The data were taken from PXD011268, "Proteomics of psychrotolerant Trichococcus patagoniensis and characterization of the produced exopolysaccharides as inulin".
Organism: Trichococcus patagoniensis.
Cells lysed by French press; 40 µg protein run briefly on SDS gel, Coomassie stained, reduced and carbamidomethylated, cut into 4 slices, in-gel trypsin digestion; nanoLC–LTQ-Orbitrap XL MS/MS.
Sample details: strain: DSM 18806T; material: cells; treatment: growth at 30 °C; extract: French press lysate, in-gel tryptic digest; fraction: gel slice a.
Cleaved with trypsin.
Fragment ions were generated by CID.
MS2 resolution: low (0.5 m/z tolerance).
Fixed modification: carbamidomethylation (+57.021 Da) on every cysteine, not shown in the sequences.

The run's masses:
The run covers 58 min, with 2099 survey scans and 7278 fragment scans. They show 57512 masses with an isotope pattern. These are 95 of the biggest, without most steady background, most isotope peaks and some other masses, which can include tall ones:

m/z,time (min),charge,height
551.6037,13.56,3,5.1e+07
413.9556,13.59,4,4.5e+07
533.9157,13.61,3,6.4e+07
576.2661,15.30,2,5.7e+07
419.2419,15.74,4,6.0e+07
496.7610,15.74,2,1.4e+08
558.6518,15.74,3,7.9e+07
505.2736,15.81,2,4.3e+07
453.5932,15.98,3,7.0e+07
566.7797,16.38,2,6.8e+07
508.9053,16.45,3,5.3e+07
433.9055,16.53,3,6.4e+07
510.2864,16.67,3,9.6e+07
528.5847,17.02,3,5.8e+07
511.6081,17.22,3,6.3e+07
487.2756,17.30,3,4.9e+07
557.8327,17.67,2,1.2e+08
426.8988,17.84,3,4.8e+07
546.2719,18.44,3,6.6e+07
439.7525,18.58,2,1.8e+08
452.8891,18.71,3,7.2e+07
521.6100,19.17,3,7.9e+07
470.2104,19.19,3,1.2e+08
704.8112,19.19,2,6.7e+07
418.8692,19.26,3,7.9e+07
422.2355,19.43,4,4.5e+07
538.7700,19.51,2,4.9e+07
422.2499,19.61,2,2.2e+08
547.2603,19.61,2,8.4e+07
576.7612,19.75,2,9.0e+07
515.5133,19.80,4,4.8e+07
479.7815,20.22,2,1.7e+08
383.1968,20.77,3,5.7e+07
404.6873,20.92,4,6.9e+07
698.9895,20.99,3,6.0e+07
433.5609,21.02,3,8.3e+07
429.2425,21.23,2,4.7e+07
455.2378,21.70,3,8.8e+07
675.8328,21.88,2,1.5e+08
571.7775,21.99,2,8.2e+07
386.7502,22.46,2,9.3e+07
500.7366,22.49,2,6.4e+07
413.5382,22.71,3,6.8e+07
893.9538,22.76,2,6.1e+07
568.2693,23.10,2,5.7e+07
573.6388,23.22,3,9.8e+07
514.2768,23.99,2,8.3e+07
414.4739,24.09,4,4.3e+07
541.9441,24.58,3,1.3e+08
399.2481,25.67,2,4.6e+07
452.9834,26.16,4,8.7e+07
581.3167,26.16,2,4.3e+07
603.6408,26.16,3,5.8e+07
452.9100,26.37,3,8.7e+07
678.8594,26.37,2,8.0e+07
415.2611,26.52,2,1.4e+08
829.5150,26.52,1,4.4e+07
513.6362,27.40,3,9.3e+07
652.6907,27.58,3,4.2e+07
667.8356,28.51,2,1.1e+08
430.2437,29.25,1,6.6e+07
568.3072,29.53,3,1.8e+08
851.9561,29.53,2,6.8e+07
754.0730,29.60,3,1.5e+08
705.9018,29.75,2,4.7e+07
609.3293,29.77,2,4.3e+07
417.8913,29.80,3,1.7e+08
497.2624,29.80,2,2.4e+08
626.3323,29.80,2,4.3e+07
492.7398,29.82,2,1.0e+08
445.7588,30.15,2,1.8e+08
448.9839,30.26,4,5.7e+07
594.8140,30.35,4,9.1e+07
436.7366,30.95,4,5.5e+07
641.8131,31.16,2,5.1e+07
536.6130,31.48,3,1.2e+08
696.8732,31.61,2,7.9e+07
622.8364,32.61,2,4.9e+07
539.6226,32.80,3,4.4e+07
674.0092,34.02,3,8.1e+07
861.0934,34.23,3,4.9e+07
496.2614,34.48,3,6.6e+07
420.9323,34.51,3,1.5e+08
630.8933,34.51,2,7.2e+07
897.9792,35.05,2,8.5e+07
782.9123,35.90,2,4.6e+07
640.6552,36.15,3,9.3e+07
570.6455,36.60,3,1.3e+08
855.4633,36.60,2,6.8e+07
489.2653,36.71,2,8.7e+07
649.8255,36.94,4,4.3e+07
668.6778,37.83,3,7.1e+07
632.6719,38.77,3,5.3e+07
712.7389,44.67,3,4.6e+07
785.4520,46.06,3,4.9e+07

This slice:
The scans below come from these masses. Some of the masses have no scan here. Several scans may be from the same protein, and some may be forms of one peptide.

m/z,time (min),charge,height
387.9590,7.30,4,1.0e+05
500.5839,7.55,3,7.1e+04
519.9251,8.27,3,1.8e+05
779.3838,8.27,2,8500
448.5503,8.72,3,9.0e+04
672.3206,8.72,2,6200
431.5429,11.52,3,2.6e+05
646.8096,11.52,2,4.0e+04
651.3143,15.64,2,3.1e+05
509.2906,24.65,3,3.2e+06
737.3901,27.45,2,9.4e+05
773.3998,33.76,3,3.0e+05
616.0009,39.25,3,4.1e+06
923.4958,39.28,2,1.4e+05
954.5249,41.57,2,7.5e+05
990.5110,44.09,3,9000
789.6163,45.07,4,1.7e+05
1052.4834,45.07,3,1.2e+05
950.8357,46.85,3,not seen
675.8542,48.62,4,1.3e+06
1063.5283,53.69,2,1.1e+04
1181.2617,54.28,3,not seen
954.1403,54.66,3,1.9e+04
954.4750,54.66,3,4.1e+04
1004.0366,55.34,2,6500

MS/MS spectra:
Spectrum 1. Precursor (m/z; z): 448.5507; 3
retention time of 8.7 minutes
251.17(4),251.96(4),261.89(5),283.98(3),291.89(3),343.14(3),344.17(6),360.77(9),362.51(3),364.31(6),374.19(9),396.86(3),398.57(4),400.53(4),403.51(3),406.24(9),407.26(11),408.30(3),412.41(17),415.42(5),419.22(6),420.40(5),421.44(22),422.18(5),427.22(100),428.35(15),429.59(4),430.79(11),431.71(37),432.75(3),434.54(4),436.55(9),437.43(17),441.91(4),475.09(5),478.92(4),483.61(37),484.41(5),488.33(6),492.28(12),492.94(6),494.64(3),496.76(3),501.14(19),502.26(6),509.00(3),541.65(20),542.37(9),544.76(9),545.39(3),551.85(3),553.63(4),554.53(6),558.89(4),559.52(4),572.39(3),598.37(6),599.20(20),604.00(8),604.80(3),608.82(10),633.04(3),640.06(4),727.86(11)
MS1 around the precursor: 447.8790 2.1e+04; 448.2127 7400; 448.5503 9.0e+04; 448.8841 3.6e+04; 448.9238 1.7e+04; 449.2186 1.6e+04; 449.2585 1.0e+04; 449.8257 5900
Best match: M(ox)NVQQSDQLHK [99%]
Fragment assignments: 492.28: y8^2, 541.65: y9^2

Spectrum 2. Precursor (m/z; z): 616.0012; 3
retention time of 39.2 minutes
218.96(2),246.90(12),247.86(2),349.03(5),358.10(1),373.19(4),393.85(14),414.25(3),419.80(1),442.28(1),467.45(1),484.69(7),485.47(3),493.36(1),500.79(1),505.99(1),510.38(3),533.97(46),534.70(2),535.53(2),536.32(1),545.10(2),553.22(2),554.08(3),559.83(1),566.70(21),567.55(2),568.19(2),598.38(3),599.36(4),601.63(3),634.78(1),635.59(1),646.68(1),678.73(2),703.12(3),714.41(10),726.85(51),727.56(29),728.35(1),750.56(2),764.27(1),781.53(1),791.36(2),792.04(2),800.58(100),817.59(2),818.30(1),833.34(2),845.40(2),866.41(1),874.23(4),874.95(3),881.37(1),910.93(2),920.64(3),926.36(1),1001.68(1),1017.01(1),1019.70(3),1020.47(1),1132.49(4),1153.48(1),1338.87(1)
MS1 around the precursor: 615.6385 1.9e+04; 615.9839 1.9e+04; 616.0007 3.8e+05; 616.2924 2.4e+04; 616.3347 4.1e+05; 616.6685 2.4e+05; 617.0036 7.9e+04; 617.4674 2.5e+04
Best match: VFFPSADRVLPIEAER [99%]
Fragment assignments: 218.96: a2, 246.90: b2, 393.85: y10-H2O^3 or b3, 414.25: y7^2, 510.38: b9^2, 533.97: y14^3, 566.70: b10^2, 714.41: y6, 726.85: y13^2, 800.58: y14^2, 874.23: y15^2, 920.64: b8, 1019.70: b9, 1132.49: b10

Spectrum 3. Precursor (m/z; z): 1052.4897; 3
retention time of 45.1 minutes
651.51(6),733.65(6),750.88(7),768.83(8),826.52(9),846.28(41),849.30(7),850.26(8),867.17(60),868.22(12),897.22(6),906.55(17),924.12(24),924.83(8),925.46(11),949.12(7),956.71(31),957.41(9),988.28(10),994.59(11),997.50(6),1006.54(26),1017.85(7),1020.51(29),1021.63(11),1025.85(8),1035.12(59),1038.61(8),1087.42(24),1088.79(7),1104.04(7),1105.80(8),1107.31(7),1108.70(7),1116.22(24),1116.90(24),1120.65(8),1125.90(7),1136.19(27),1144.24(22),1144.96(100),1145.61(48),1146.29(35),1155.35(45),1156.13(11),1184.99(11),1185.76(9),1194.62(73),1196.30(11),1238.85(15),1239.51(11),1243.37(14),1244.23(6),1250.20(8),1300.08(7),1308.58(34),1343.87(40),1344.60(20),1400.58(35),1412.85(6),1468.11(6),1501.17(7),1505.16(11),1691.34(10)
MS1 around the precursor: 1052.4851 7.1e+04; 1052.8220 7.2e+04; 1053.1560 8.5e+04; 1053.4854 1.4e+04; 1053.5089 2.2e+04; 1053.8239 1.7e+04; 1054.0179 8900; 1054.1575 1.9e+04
Best match: GANILAEVVGYGVTCDAYHM(ox)TAPSADGSGAGK [99%]
Fragment assignments: 651.51: y14^2, 768.83: y16^2, 826.52: y17^2, 846.28: y10, 849.30: b9-H2O, 850.26: b9-NH3, 867.17: b9, 868.22: b9+i, 897.22: y18-H2O^2, 906.55: y18^2, 924.12: b10, 956.71: y19^2, 1006.54: y20^2, 1025.85: y21-H2O^2, 1035.12: y21^2, 1087.42: b11, 1107.31: y22-H2O^2, 1116.90: y22^2, 1144.24: b12, 1144.96: y23^2, 1146.29: b22-H2O^2, 1155.35: b22^2, 1194.62: y24^2, 1238.85: b24-NH3^2 or b24-H2O^2, 1243.37: b13, 1244.23: b13+i, 1308.58: y26^2, 1343.87: y27^2, 1344.60: b14, 1400.58: y28^2, 1505.16: b31^2 or y30-H2O^2

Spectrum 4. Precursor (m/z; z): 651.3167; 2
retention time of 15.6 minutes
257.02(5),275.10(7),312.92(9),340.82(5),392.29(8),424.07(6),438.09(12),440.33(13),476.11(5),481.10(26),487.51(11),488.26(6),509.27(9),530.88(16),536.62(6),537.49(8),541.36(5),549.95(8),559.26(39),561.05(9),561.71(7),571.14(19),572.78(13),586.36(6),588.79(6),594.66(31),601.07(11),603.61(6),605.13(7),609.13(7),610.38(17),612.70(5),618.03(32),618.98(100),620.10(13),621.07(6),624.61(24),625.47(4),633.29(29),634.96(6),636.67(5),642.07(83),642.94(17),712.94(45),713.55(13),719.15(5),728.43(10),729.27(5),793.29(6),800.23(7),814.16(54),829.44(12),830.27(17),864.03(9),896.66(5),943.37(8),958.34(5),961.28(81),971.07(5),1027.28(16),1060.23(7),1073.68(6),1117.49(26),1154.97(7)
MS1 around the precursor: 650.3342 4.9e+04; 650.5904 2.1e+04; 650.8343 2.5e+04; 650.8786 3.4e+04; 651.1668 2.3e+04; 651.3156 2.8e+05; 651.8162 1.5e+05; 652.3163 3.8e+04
Best match: LAGVM(ox)TGM(ox)AYQK [99%]
Fragment assignments: 257.02: y2-H2O, 275.10: y2, 438.09: y3, 481.10: y8^2, 509.27: y4, 530.88: y9^2, 559.26: y10^2, 571.14: b6-H2O, 594.66: y11^2, 642.07: prec-H2O^2, 712.94: y6, 793.29: b8, 814.16: y7, 864.03: b9, 943.37: y8-H2O, 961.28: y8, 1027.28: b10, 1060.23: y9, 1117.49: y10

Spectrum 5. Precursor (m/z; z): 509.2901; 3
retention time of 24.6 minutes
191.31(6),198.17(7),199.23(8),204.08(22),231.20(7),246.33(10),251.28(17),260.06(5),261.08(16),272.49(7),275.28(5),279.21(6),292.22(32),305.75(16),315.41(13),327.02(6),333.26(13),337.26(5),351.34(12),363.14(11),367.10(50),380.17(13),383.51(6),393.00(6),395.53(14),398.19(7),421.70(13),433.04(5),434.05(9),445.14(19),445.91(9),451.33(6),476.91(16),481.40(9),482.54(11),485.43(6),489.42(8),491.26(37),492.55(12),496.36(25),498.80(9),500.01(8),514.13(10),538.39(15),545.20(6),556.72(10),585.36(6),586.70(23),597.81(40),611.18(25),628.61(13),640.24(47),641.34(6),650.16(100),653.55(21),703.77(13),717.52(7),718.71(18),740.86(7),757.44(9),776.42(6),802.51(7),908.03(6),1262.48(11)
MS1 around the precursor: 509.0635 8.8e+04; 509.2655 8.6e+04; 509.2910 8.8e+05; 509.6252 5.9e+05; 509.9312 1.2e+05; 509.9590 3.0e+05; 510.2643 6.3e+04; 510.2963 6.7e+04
Best match: none found

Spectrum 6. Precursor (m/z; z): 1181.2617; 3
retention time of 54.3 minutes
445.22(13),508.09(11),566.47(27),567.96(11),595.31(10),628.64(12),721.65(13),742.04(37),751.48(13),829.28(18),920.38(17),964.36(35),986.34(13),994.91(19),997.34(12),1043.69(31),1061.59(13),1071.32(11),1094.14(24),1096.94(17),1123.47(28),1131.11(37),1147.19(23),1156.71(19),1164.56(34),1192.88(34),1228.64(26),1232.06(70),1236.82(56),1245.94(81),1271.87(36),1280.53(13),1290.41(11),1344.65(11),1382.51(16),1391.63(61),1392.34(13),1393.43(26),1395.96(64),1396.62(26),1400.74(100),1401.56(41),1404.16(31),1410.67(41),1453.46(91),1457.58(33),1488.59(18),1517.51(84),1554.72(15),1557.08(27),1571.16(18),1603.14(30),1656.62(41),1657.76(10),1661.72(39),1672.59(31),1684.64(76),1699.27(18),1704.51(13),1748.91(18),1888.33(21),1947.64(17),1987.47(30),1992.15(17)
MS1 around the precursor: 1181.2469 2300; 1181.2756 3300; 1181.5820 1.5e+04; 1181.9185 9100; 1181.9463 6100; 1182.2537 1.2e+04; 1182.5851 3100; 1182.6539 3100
Best match: no peptide assigned

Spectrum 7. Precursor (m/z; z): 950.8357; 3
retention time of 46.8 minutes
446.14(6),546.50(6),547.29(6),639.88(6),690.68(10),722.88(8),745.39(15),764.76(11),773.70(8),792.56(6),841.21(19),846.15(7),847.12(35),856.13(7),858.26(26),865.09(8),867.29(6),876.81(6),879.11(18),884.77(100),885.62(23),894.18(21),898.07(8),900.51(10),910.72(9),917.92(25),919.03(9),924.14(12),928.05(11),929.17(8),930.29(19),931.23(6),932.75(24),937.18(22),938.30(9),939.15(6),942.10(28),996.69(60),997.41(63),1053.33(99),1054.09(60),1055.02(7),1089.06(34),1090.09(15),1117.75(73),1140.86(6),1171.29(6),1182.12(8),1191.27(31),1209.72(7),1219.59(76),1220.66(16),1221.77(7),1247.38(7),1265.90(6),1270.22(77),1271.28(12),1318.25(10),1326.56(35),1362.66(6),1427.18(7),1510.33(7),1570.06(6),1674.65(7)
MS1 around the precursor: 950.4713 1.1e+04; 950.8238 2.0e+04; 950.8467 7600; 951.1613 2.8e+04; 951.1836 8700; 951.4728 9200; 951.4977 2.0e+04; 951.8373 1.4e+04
Best match: VVITGM(ox)GAITPLGNTVTEYWDGIKNGK [99%]
Fragment assignments: 446.14: y4, 745.39: b8, 841.21: y15^2 or y24-H2O^3, 847.12: y24^3, 858.26: b9, 884.77: y25^3, 898.07: y16^2, 900.51: y8-NH3, 917.92: y26^3, 997.41: y18^2, 1053.33: y19^2, 1089.06: y20^2, 1117.75: y21^2, 1182.12: y22-H2O^2, 1191.27: y22^2, 1209.72: y10, 1219.59: y23^2, 1270.22: y24^2, 1326.56: y25^2

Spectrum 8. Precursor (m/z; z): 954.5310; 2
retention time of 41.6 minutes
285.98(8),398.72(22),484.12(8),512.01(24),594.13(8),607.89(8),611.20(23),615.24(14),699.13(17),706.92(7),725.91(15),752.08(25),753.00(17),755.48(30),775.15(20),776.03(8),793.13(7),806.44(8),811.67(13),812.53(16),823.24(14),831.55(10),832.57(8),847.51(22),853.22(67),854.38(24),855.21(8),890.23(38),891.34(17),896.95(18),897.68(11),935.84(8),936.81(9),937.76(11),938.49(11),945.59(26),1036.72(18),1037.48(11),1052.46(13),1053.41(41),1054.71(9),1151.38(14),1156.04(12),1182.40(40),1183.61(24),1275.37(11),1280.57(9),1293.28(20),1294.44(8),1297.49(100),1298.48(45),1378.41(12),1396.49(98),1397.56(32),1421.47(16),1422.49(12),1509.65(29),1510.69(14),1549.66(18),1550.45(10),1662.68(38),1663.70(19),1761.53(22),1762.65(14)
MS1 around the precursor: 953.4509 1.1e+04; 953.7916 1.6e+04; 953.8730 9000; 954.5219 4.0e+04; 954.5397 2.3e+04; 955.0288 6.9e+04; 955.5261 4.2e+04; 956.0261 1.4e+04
Best match: DVALLVDETVTHQQIVK [99%]
Fragment assignments: 285.98: b3, 484.12: a5, 512.01: b5, 611.20: b6, 615.24: y5, 752.08: y6, 755.48: y13^2, 775.15: b14^2, 811.67: y14^2, 847.51: y15^2, 853.22: y7, 854.38: y7+i, 896.95: y16^2, 945.59: prec-H2O^2, 1053.41: y9, 1182.40: y10, 1275.37: b12-H2O, 1293.28: b12, 1294.44: b12+i, 1297.49: y11, 1298.48: y11+i, 1378.41: y12-H2O, 1396.49: y12, 1397.56: y12+i, 1421.47: b13, 1422.49: b13+i, 1509.65: y13, 1510.69: y13+i, 1549.66: b14, 1662.68: b15, 1663.70: b15+i, 1761.53: b16, 1762.65: b16+i

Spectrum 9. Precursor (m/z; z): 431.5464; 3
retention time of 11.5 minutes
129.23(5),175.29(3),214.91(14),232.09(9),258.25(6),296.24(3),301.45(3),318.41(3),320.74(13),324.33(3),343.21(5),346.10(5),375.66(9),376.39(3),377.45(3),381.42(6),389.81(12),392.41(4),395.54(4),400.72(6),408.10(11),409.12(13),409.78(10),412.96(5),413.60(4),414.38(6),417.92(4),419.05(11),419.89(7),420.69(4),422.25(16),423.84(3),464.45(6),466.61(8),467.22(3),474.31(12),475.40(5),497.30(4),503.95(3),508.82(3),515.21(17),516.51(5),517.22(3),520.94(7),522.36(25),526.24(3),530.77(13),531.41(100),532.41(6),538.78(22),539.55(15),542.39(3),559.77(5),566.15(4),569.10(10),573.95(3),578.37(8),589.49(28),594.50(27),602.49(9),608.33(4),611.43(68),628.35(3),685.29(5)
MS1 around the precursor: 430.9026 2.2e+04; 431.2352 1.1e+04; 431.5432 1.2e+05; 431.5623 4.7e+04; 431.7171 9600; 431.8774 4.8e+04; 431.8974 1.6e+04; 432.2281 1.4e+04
Best match: ACEDATKELQK [99%]
Fragment assignments: 232.09: b2, 408.10: y10^3, 409.12: y7^2, 466.61: y8^2, 517.22: y4, 531.41: y9^2, 602.49: y10-H2O^2, 611.43: y10^2

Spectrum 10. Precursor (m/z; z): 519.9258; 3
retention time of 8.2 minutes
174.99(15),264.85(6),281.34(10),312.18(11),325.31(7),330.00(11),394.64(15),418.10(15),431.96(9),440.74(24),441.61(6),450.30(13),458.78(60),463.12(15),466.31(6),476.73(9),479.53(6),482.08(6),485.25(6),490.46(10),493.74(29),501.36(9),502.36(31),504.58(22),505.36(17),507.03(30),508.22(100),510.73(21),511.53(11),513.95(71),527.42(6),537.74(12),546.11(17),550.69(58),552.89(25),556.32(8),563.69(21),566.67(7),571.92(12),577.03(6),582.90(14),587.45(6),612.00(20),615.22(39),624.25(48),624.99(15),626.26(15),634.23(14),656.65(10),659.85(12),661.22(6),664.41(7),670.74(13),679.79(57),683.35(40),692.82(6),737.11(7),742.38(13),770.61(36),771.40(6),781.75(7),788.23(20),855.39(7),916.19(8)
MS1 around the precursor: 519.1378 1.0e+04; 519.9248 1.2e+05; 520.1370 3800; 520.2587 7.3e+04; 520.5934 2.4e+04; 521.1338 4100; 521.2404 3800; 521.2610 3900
Best match: QAEEAIKQNQQDR [99%]
Fragment assignments: 174.99: y1, 394.64: y6^2, 418.10: y3, 440.74: b8-H2O^2, 458.78: y7^2, 513.95: prec-H2O^3, 546.11: y4, 550.69: y9^2, 615.22: y10^2, 670.74: y11-H2O^2, 679.79: y11^2, 683.35: b12-H2O^2, 788.23: y6

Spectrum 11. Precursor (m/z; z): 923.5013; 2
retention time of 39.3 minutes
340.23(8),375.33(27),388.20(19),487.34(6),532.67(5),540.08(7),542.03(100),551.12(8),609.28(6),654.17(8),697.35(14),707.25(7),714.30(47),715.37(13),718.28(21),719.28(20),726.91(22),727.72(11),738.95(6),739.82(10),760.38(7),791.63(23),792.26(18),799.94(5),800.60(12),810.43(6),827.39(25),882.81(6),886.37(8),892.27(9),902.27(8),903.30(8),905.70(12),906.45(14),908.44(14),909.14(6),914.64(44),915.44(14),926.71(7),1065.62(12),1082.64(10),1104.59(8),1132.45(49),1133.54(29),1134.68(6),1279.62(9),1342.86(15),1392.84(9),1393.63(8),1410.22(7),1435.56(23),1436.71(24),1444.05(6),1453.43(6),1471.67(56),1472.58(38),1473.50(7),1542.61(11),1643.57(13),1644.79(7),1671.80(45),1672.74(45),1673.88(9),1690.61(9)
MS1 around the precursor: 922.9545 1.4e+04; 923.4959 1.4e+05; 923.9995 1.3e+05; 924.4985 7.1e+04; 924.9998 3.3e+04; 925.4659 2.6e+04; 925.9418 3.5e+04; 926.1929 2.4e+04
The same neutral mass as scan 2, in a different charge state and at about the same time. Recurring here: that scan's b10, y6, y13^2 and y14^2.
Best match: VFFPSADRVLPIEAER [99%]
Fragment assignments: 375.33: y3, 487.34: y4-NH3, 542.03: y9^2, 697.35: y6-NH3, 714.30: y6, 715.37: y6+i, 726.91: y13^2, 800.60: y14^2, 810.43: y7-NH3, 827.39: y7, 902.27: b8-H2O, 903.30: b8-NH3, 908.44: y8-H2O, 914.64: prec-H2O^2, 926.71: y8, 1065.62: y9-NH3, 1082.64: y9, 1104.59: a10, 1132.45: b10, 1133.54: b10+i, 1342.86: b12, 1471.67: b13, 1472.58: b13+i, 1542.61: b14, 1671.80: b15, 1672.74: b15+i

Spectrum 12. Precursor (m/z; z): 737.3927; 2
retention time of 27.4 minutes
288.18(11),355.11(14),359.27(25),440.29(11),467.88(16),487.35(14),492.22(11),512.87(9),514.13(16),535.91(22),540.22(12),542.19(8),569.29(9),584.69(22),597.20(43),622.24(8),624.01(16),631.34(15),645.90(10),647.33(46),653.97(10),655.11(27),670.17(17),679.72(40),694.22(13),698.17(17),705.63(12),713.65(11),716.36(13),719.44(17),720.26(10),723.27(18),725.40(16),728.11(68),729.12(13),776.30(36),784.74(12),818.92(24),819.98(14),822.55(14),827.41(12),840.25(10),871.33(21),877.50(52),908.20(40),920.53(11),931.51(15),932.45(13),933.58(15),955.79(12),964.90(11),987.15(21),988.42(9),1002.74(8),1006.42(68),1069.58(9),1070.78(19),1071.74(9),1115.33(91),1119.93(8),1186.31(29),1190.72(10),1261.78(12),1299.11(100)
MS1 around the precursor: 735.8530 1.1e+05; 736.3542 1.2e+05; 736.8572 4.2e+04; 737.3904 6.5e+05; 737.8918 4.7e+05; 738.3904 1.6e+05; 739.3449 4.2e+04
Best match: LVAALETECGAAIR [99%]
Fragment assignments: 288.18: y2, 355.11: b4, 359.27: y3, 440.29: a5, 487.35: y5, 569.29: a6, 597.20: b6, 631.34: y12^2, 647.33: y6, 698.17: b7, 728.11: prec-H2O^2, 776.30: y7, 827.41: b8, 877.50: y8, 987.15: b9, 1006.42: y9, 1115.33: b11, 1186.31: b12

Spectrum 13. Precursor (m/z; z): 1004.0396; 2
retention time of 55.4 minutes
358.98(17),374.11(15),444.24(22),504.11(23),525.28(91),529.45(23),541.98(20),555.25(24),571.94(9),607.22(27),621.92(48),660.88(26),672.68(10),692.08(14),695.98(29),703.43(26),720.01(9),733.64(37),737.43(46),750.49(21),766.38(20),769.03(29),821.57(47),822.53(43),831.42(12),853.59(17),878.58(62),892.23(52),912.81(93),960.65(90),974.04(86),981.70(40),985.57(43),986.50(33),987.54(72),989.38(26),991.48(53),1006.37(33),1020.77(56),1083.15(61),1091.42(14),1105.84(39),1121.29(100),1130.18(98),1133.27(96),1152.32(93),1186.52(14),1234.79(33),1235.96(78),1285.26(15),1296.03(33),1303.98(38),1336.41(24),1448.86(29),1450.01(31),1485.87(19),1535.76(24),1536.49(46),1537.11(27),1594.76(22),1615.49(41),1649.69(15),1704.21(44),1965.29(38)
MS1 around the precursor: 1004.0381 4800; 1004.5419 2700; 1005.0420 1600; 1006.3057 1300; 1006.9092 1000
Best match: MNLLSTLLDNAAYNVARK [99%]
Fragment assignments: 358.98: b3, 374.11: y3, 444.24: a4, 504.11: y9^2, 541.98: b5-NH3, 750.49: y6, 892.23: y8, 989.38: y9-NH3, 1006.37: y9, 1121.29: y10, 1186.52: b11, 1448.86: y13, 1450.01: y13+i, 1535.76: y14

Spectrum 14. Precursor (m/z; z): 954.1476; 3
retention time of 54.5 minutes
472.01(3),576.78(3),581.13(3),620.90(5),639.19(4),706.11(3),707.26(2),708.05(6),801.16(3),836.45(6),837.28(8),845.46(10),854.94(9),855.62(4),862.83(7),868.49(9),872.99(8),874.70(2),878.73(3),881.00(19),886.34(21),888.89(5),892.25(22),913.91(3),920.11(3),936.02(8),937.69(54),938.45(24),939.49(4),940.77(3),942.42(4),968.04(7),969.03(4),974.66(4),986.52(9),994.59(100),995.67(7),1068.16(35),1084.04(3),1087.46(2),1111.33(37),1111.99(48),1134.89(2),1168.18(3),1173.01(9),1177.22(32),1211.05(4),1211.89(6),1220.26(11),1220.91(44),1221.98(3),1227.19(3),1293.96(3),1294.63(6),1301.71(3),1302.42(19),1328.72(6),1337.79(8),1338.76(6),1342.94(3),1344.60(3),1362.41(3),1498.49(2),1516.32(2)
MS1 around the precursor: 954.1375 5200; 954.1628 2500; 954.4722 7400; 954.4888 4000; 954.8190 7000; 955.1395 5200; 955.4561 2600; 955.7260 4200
Best match: SVAYSMSFLNPEATLVDEDINKAFAK [90%]
Fragment assignments: 639.19: b6, 845.46: a8, 868.49: y23^3, 881.00: y16^2, 886.34: y24-H2O^3, 892.25: y24^3, 937.69: y17^2, 986.52: b9, 994.59: y18^2, 1068.16: y19^2, 1111.99: y20^2, 1177.22: y21^2, 1220.91: y22^2, 1302.42: y23^2, 1337.79: y24^2

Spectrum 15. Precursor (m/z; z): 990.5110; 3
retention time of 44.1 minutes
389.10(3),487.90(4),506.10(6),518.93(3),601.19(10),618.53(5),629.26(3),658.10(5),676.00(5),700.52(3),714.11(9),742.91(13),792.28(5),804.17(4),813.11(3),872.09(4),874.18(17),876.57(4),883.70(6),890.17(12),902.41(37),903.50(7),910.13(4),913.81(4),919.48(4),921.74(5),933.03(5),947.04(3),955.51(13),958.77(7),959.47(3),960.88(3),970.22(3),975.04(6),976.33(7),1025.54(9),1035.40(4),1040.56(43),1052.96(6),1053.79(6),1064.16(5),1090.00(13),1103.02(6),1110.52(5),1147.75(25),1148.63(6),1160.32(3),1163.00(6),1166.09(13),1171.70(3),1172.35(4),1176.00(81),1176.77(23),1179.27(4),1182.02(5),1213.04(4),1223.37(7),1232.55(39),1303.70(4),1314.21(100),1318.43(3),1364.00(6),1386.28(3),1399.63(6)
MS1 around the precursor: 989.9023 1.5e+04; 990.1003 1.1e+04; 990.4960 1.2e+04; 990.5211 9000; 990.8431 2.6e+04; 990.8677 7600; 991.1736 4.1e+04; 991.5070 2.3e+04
Best match: TAAVYLGDVYIGYVGQVHPATANAYDLK [99%]
Fragment assignments: 506.10: b5, 601.19: b6-H2O or y11^2, 714.11: y13^2, 742.91: y14^2, 792.28: y15^2, 874.18: y16^2, 890.17: b9, 902.41: y17^2, 958.77: y18^2, 1035.40: b10-H2O, 1040.56: y19^2, 1090.00: y20^2, 1147.75: y21^2, 1176.00: y22^2, 1223.37: b12, 1232.55: y23^2, 1314.21: y24^2

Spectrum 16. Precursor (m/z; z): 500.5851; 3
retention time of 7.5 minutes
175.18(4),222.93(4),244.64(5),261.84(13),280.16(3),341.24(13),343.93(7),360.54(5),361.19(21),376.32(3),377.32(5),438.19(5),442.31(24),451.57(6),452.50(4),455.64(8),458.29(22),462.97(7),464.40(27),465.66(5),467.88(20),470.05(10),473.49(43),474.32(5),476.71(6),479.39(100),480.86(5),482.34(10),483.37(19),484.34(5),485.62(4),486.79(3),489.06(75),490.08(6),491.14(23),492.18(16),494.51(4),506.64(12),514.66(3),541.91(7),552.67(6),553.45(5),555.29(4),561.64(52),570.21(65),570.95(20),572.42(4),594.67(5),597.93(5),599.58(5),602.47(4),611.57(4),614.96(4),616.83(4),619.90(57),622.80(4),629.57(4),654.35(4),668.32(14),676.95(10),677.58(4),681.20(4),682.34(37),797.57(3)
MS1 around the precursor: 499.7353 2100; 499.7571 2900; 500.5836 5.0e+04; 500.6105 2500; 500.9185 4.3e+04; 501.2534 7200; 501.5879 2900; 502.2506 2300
Best match: M(ox)NVQQSDQLHKR [99%]
Fragment assignments: 261.84: b2, 341.24: y5^2, 361.19: b3, 442.31: y7^2, 489.06: b4, 490.08: b4+i, 506.64: y8^2, 570.21: y9^2, 619.90: y10^2, 676.95: y11^2, 681.20: y5

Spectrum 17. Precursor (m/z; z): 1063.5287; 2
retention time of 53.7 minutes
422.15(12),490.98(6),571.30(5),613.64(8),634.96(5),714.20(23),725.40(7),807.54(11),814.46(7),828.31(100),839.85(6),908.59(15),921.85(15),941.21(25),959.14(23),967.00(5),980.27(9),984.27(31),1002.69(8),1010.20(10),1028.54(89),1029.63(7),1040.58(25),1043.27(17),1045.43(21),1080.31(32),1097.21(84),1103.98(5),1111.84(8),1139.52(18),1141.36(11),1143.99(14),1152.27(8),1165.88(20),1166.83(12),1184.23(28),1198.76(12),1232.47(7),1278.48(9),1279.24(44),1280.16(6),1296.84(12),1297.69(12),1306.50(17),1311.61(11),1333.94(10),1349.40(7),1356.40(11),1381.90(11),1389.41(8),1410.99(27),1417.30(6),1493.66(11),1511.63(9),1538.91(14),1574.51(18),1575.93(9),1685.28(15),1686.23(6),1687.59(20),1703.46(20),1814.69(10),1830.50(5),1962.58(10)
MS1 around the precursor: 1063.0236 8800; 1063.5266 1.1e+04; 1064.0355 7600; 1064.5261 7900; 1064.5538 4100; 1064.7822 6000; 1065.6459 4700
Best match: DANAEIEQLLSLNYEQFK with an M+1 precursor [90%]
Fragment assignments: 422.15: y3, 571.30: y9^2, 714.20: y5, 828.31: y6, 941.21: y7, 984.27: b9, 1010.20: y8-H2O, 1028.54: y8, 1029.63: y8+i, 1080.31: b10-NH3, 1097.21: b10, 1141.36: y9, 1184.23: b11, 1279.24: b12-H2O, 1280.16: b12-H2O+i, 1511.63: y12, 1574.51: b14, 1703.46: b15, 1814.69: b16-NH3

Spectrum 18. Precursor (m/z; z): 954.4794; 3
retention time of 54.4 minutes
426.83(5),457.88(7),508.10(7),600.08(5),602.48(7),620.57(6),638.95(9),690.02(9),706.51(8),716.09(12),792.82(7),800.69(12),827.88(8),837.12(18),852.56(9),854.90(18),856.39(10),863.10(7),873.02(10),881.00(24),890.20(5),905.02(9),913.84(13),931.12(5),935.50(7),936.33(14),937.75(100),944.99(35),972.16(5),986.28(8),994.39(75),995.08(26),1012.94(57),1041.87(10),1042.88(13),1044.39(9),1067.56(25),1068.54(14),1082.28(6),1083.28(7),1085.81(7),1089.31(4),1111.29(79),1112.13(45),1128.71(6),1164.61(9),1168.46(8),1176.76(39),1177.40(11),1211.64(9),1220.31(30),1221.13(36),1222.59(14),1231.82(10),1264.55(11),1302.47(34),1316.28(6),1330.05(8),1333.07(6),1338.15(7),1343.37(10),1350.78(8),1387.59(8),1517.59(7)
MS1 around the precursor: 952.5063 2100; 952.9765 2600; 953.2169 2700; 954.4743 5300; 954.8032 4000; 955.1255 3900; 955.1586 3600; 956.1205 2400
Compared with scan 14, this peptide measures about 1.00 Da heavier. Shared peaks include that scan's y16^2, y18^2, y21^2, y22^2, y23^2 and y24^2.
Best match: SVAYSMSFLN(deam)PEATLVDEDINKAFAK [75%]; else SVAYSMSFLNPEATLVDEDIN(deam)KAFAK [10%]; else SVAYSMSFLNPEATLVDEDINKAFAK with an M+1 precursor [5%]
Fragment assignments (first sequence): 508.10: b5, 856.39: b16^2, 881.00: y16^2, 905.02: b17-H2O^2, 913.84: b17^2, 995.08: y18^2, 1177.40: y21^2, 1221.13: y22^2, 1302.47: y23^2, 1338.15: y24^2, 1387.59: y25^2

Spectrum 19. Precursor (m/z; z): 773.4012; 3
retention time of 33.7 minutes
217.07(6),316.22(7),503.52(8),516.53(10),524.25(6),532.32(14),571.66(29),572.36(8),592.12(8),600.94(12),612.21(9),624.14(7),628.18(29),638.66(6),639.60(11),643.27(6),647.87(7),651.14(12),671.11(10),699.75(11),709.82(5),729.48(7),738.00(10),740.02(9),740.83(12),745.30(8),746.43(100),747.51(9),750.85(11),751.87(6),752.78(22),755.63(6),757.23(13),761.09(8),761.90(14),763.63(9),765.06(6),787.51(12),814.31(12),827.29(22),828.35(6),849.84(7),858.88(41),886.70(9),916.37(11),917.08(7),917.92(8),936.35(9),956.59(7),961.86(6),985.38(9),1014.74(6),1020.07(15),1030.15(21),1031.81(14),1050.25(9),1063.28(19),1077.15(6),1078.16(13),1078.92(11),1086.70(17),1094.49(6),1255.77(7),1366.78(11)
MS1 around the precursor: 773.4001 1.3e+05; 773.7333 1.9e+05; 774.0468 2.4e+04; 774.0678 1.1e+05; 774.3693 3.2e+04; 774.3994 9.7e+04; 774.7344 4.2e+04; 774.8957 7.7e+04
Best match: RVPPMFVPM(ox)AIGNM(ox)AAGNTAIK [99%]
Fragment assignments: 532.32: y11^2, 571.66: b10^2, 628.18: b11^2, 647.87: b12-H2O^2, 745.30: y8, 746.43: y15^2, 787.51: b14^2, 827.29: b7, 828.35: b7+i, 858.88: b16^2, 985.38: b19-H2O^2, 1030.15: b20^2, 1031.81: y20^2, 1086.70: b21^2, 1255.77: b11

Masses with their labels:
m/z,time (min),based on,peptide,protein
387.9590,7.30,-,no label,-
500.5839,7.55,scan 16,M(ox)NVQQSDQLHKR,Nuclease SbcCD subunit C (A0A2T5IBM3)
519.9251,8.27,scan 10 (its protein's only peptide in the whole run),QAEEAIKQNQQDR,polC (rests on one peptide)
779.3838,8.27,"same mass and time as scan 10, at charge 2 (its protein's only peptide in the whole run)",QAEEAIKQNQQDR,polC (rests on one peptide)
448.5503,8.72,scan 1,M(ox)NVQQSDQLHK,Nuclease SbcCD subunit C (A0A2T5IBM3)
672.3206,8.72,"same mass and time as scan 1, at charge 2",M(ox)NVQQSDQLHK,Nuclease SbcCD subunit C (A0A2T5IBM3)
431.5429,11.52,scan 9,ACEDATKELQK,Nuclease SbcCD subunit C (A0A2T5IBM3)
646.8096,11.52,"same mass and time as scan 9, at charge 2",ACEDATKELQK,Nuclease SbcCD subunit C (A0A2T5IBM3)
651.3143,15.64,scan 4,LAGVM(ox)TGM(ox)AYQK,pheT
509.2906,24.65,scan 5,no label,-
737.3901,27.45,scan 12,LVAALETECGAAIR,pheT
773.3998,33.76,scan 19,RVPPMFVPM(ox)AIGNM(ox)AAGNTAIK,3-oxoacyl-[acyl-carrier-protein] synthase 2 (A0A2T5IKG9)
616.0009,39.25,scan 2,VFFPSADRVLPIEAER,pheT
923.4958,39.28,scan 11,VFFPSADRVLPIEAER,pheT
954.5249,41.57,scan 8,DVALLVDETVTHQQIVK,pheT
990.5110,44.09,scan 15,TAAVYLGDVYIGYVGQVHPATANAYDLK,pheT
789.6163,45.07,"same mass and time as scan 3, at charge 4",GANILAEVVGYGVTCDAYHM(ox)TAPSADGSGAGK,3-oxoacyl-[acyl-carrier-protein] synthase 2 (A0A2T5IKG9)
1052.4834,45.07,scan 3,GANILAEVVGYGVTCDAYHM(ox)TAPSADGSGAGK,3-oxoacyl-[acyl-carrier-protein] synthase 2 (A0A2T5IKG9)
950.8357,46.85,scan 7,VVITGM(ox)GAITPLGNTVTEYWDGIKNGK,3-oxoacyl-[acyl-carrier-protein] synthase 2 (A0A2T5IKG9)
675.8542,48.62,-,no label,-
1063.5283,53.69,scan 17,DANAEIEQLLSLNYEQFK with an M+1 precursor,Nuclease SbcCD subunit C (A0A2T5IBM3)
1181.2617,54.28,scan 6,no label,-
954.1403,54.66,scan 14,SVAYSMSFLNPEATLVDEDINKAFAK,pheT
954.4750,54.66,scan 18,SVAYSMSFLN(deam)PEATLVDEDINKAFAK (uncertain),pheT
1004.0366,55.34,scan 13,MNLLSTLLDNAAYNVARK,pheT

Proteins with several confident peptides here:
- Scans 1, 9, 16 and 17: 4 peptides of Nuclease SbcCD subunit C (C8U37_1232, A0A2T5IBM3). These scans cover residues 128-145, 391-401 and 442-453 of its 1019 residues.
- Scans 2, 4, 8, 11, 12, 13, 14, 15 and 18: 7 peptides of Phenylalanine--tRNA ligase beta subunit (pheT, A0A2T5IKM8). These scans cover residues 555-572, 584-611, 658-685, 719-735 and 765-804 of its 804 residues.
- Scans 3, 7 and 19: 3 peptides of 3-oxoacyl-[acyl-carrier-protein] synthase 2 (C8U37_10974, A0A2T5IKG9). These scans cover residues 4-30, 127-148 and 248-279 of its 411 residues.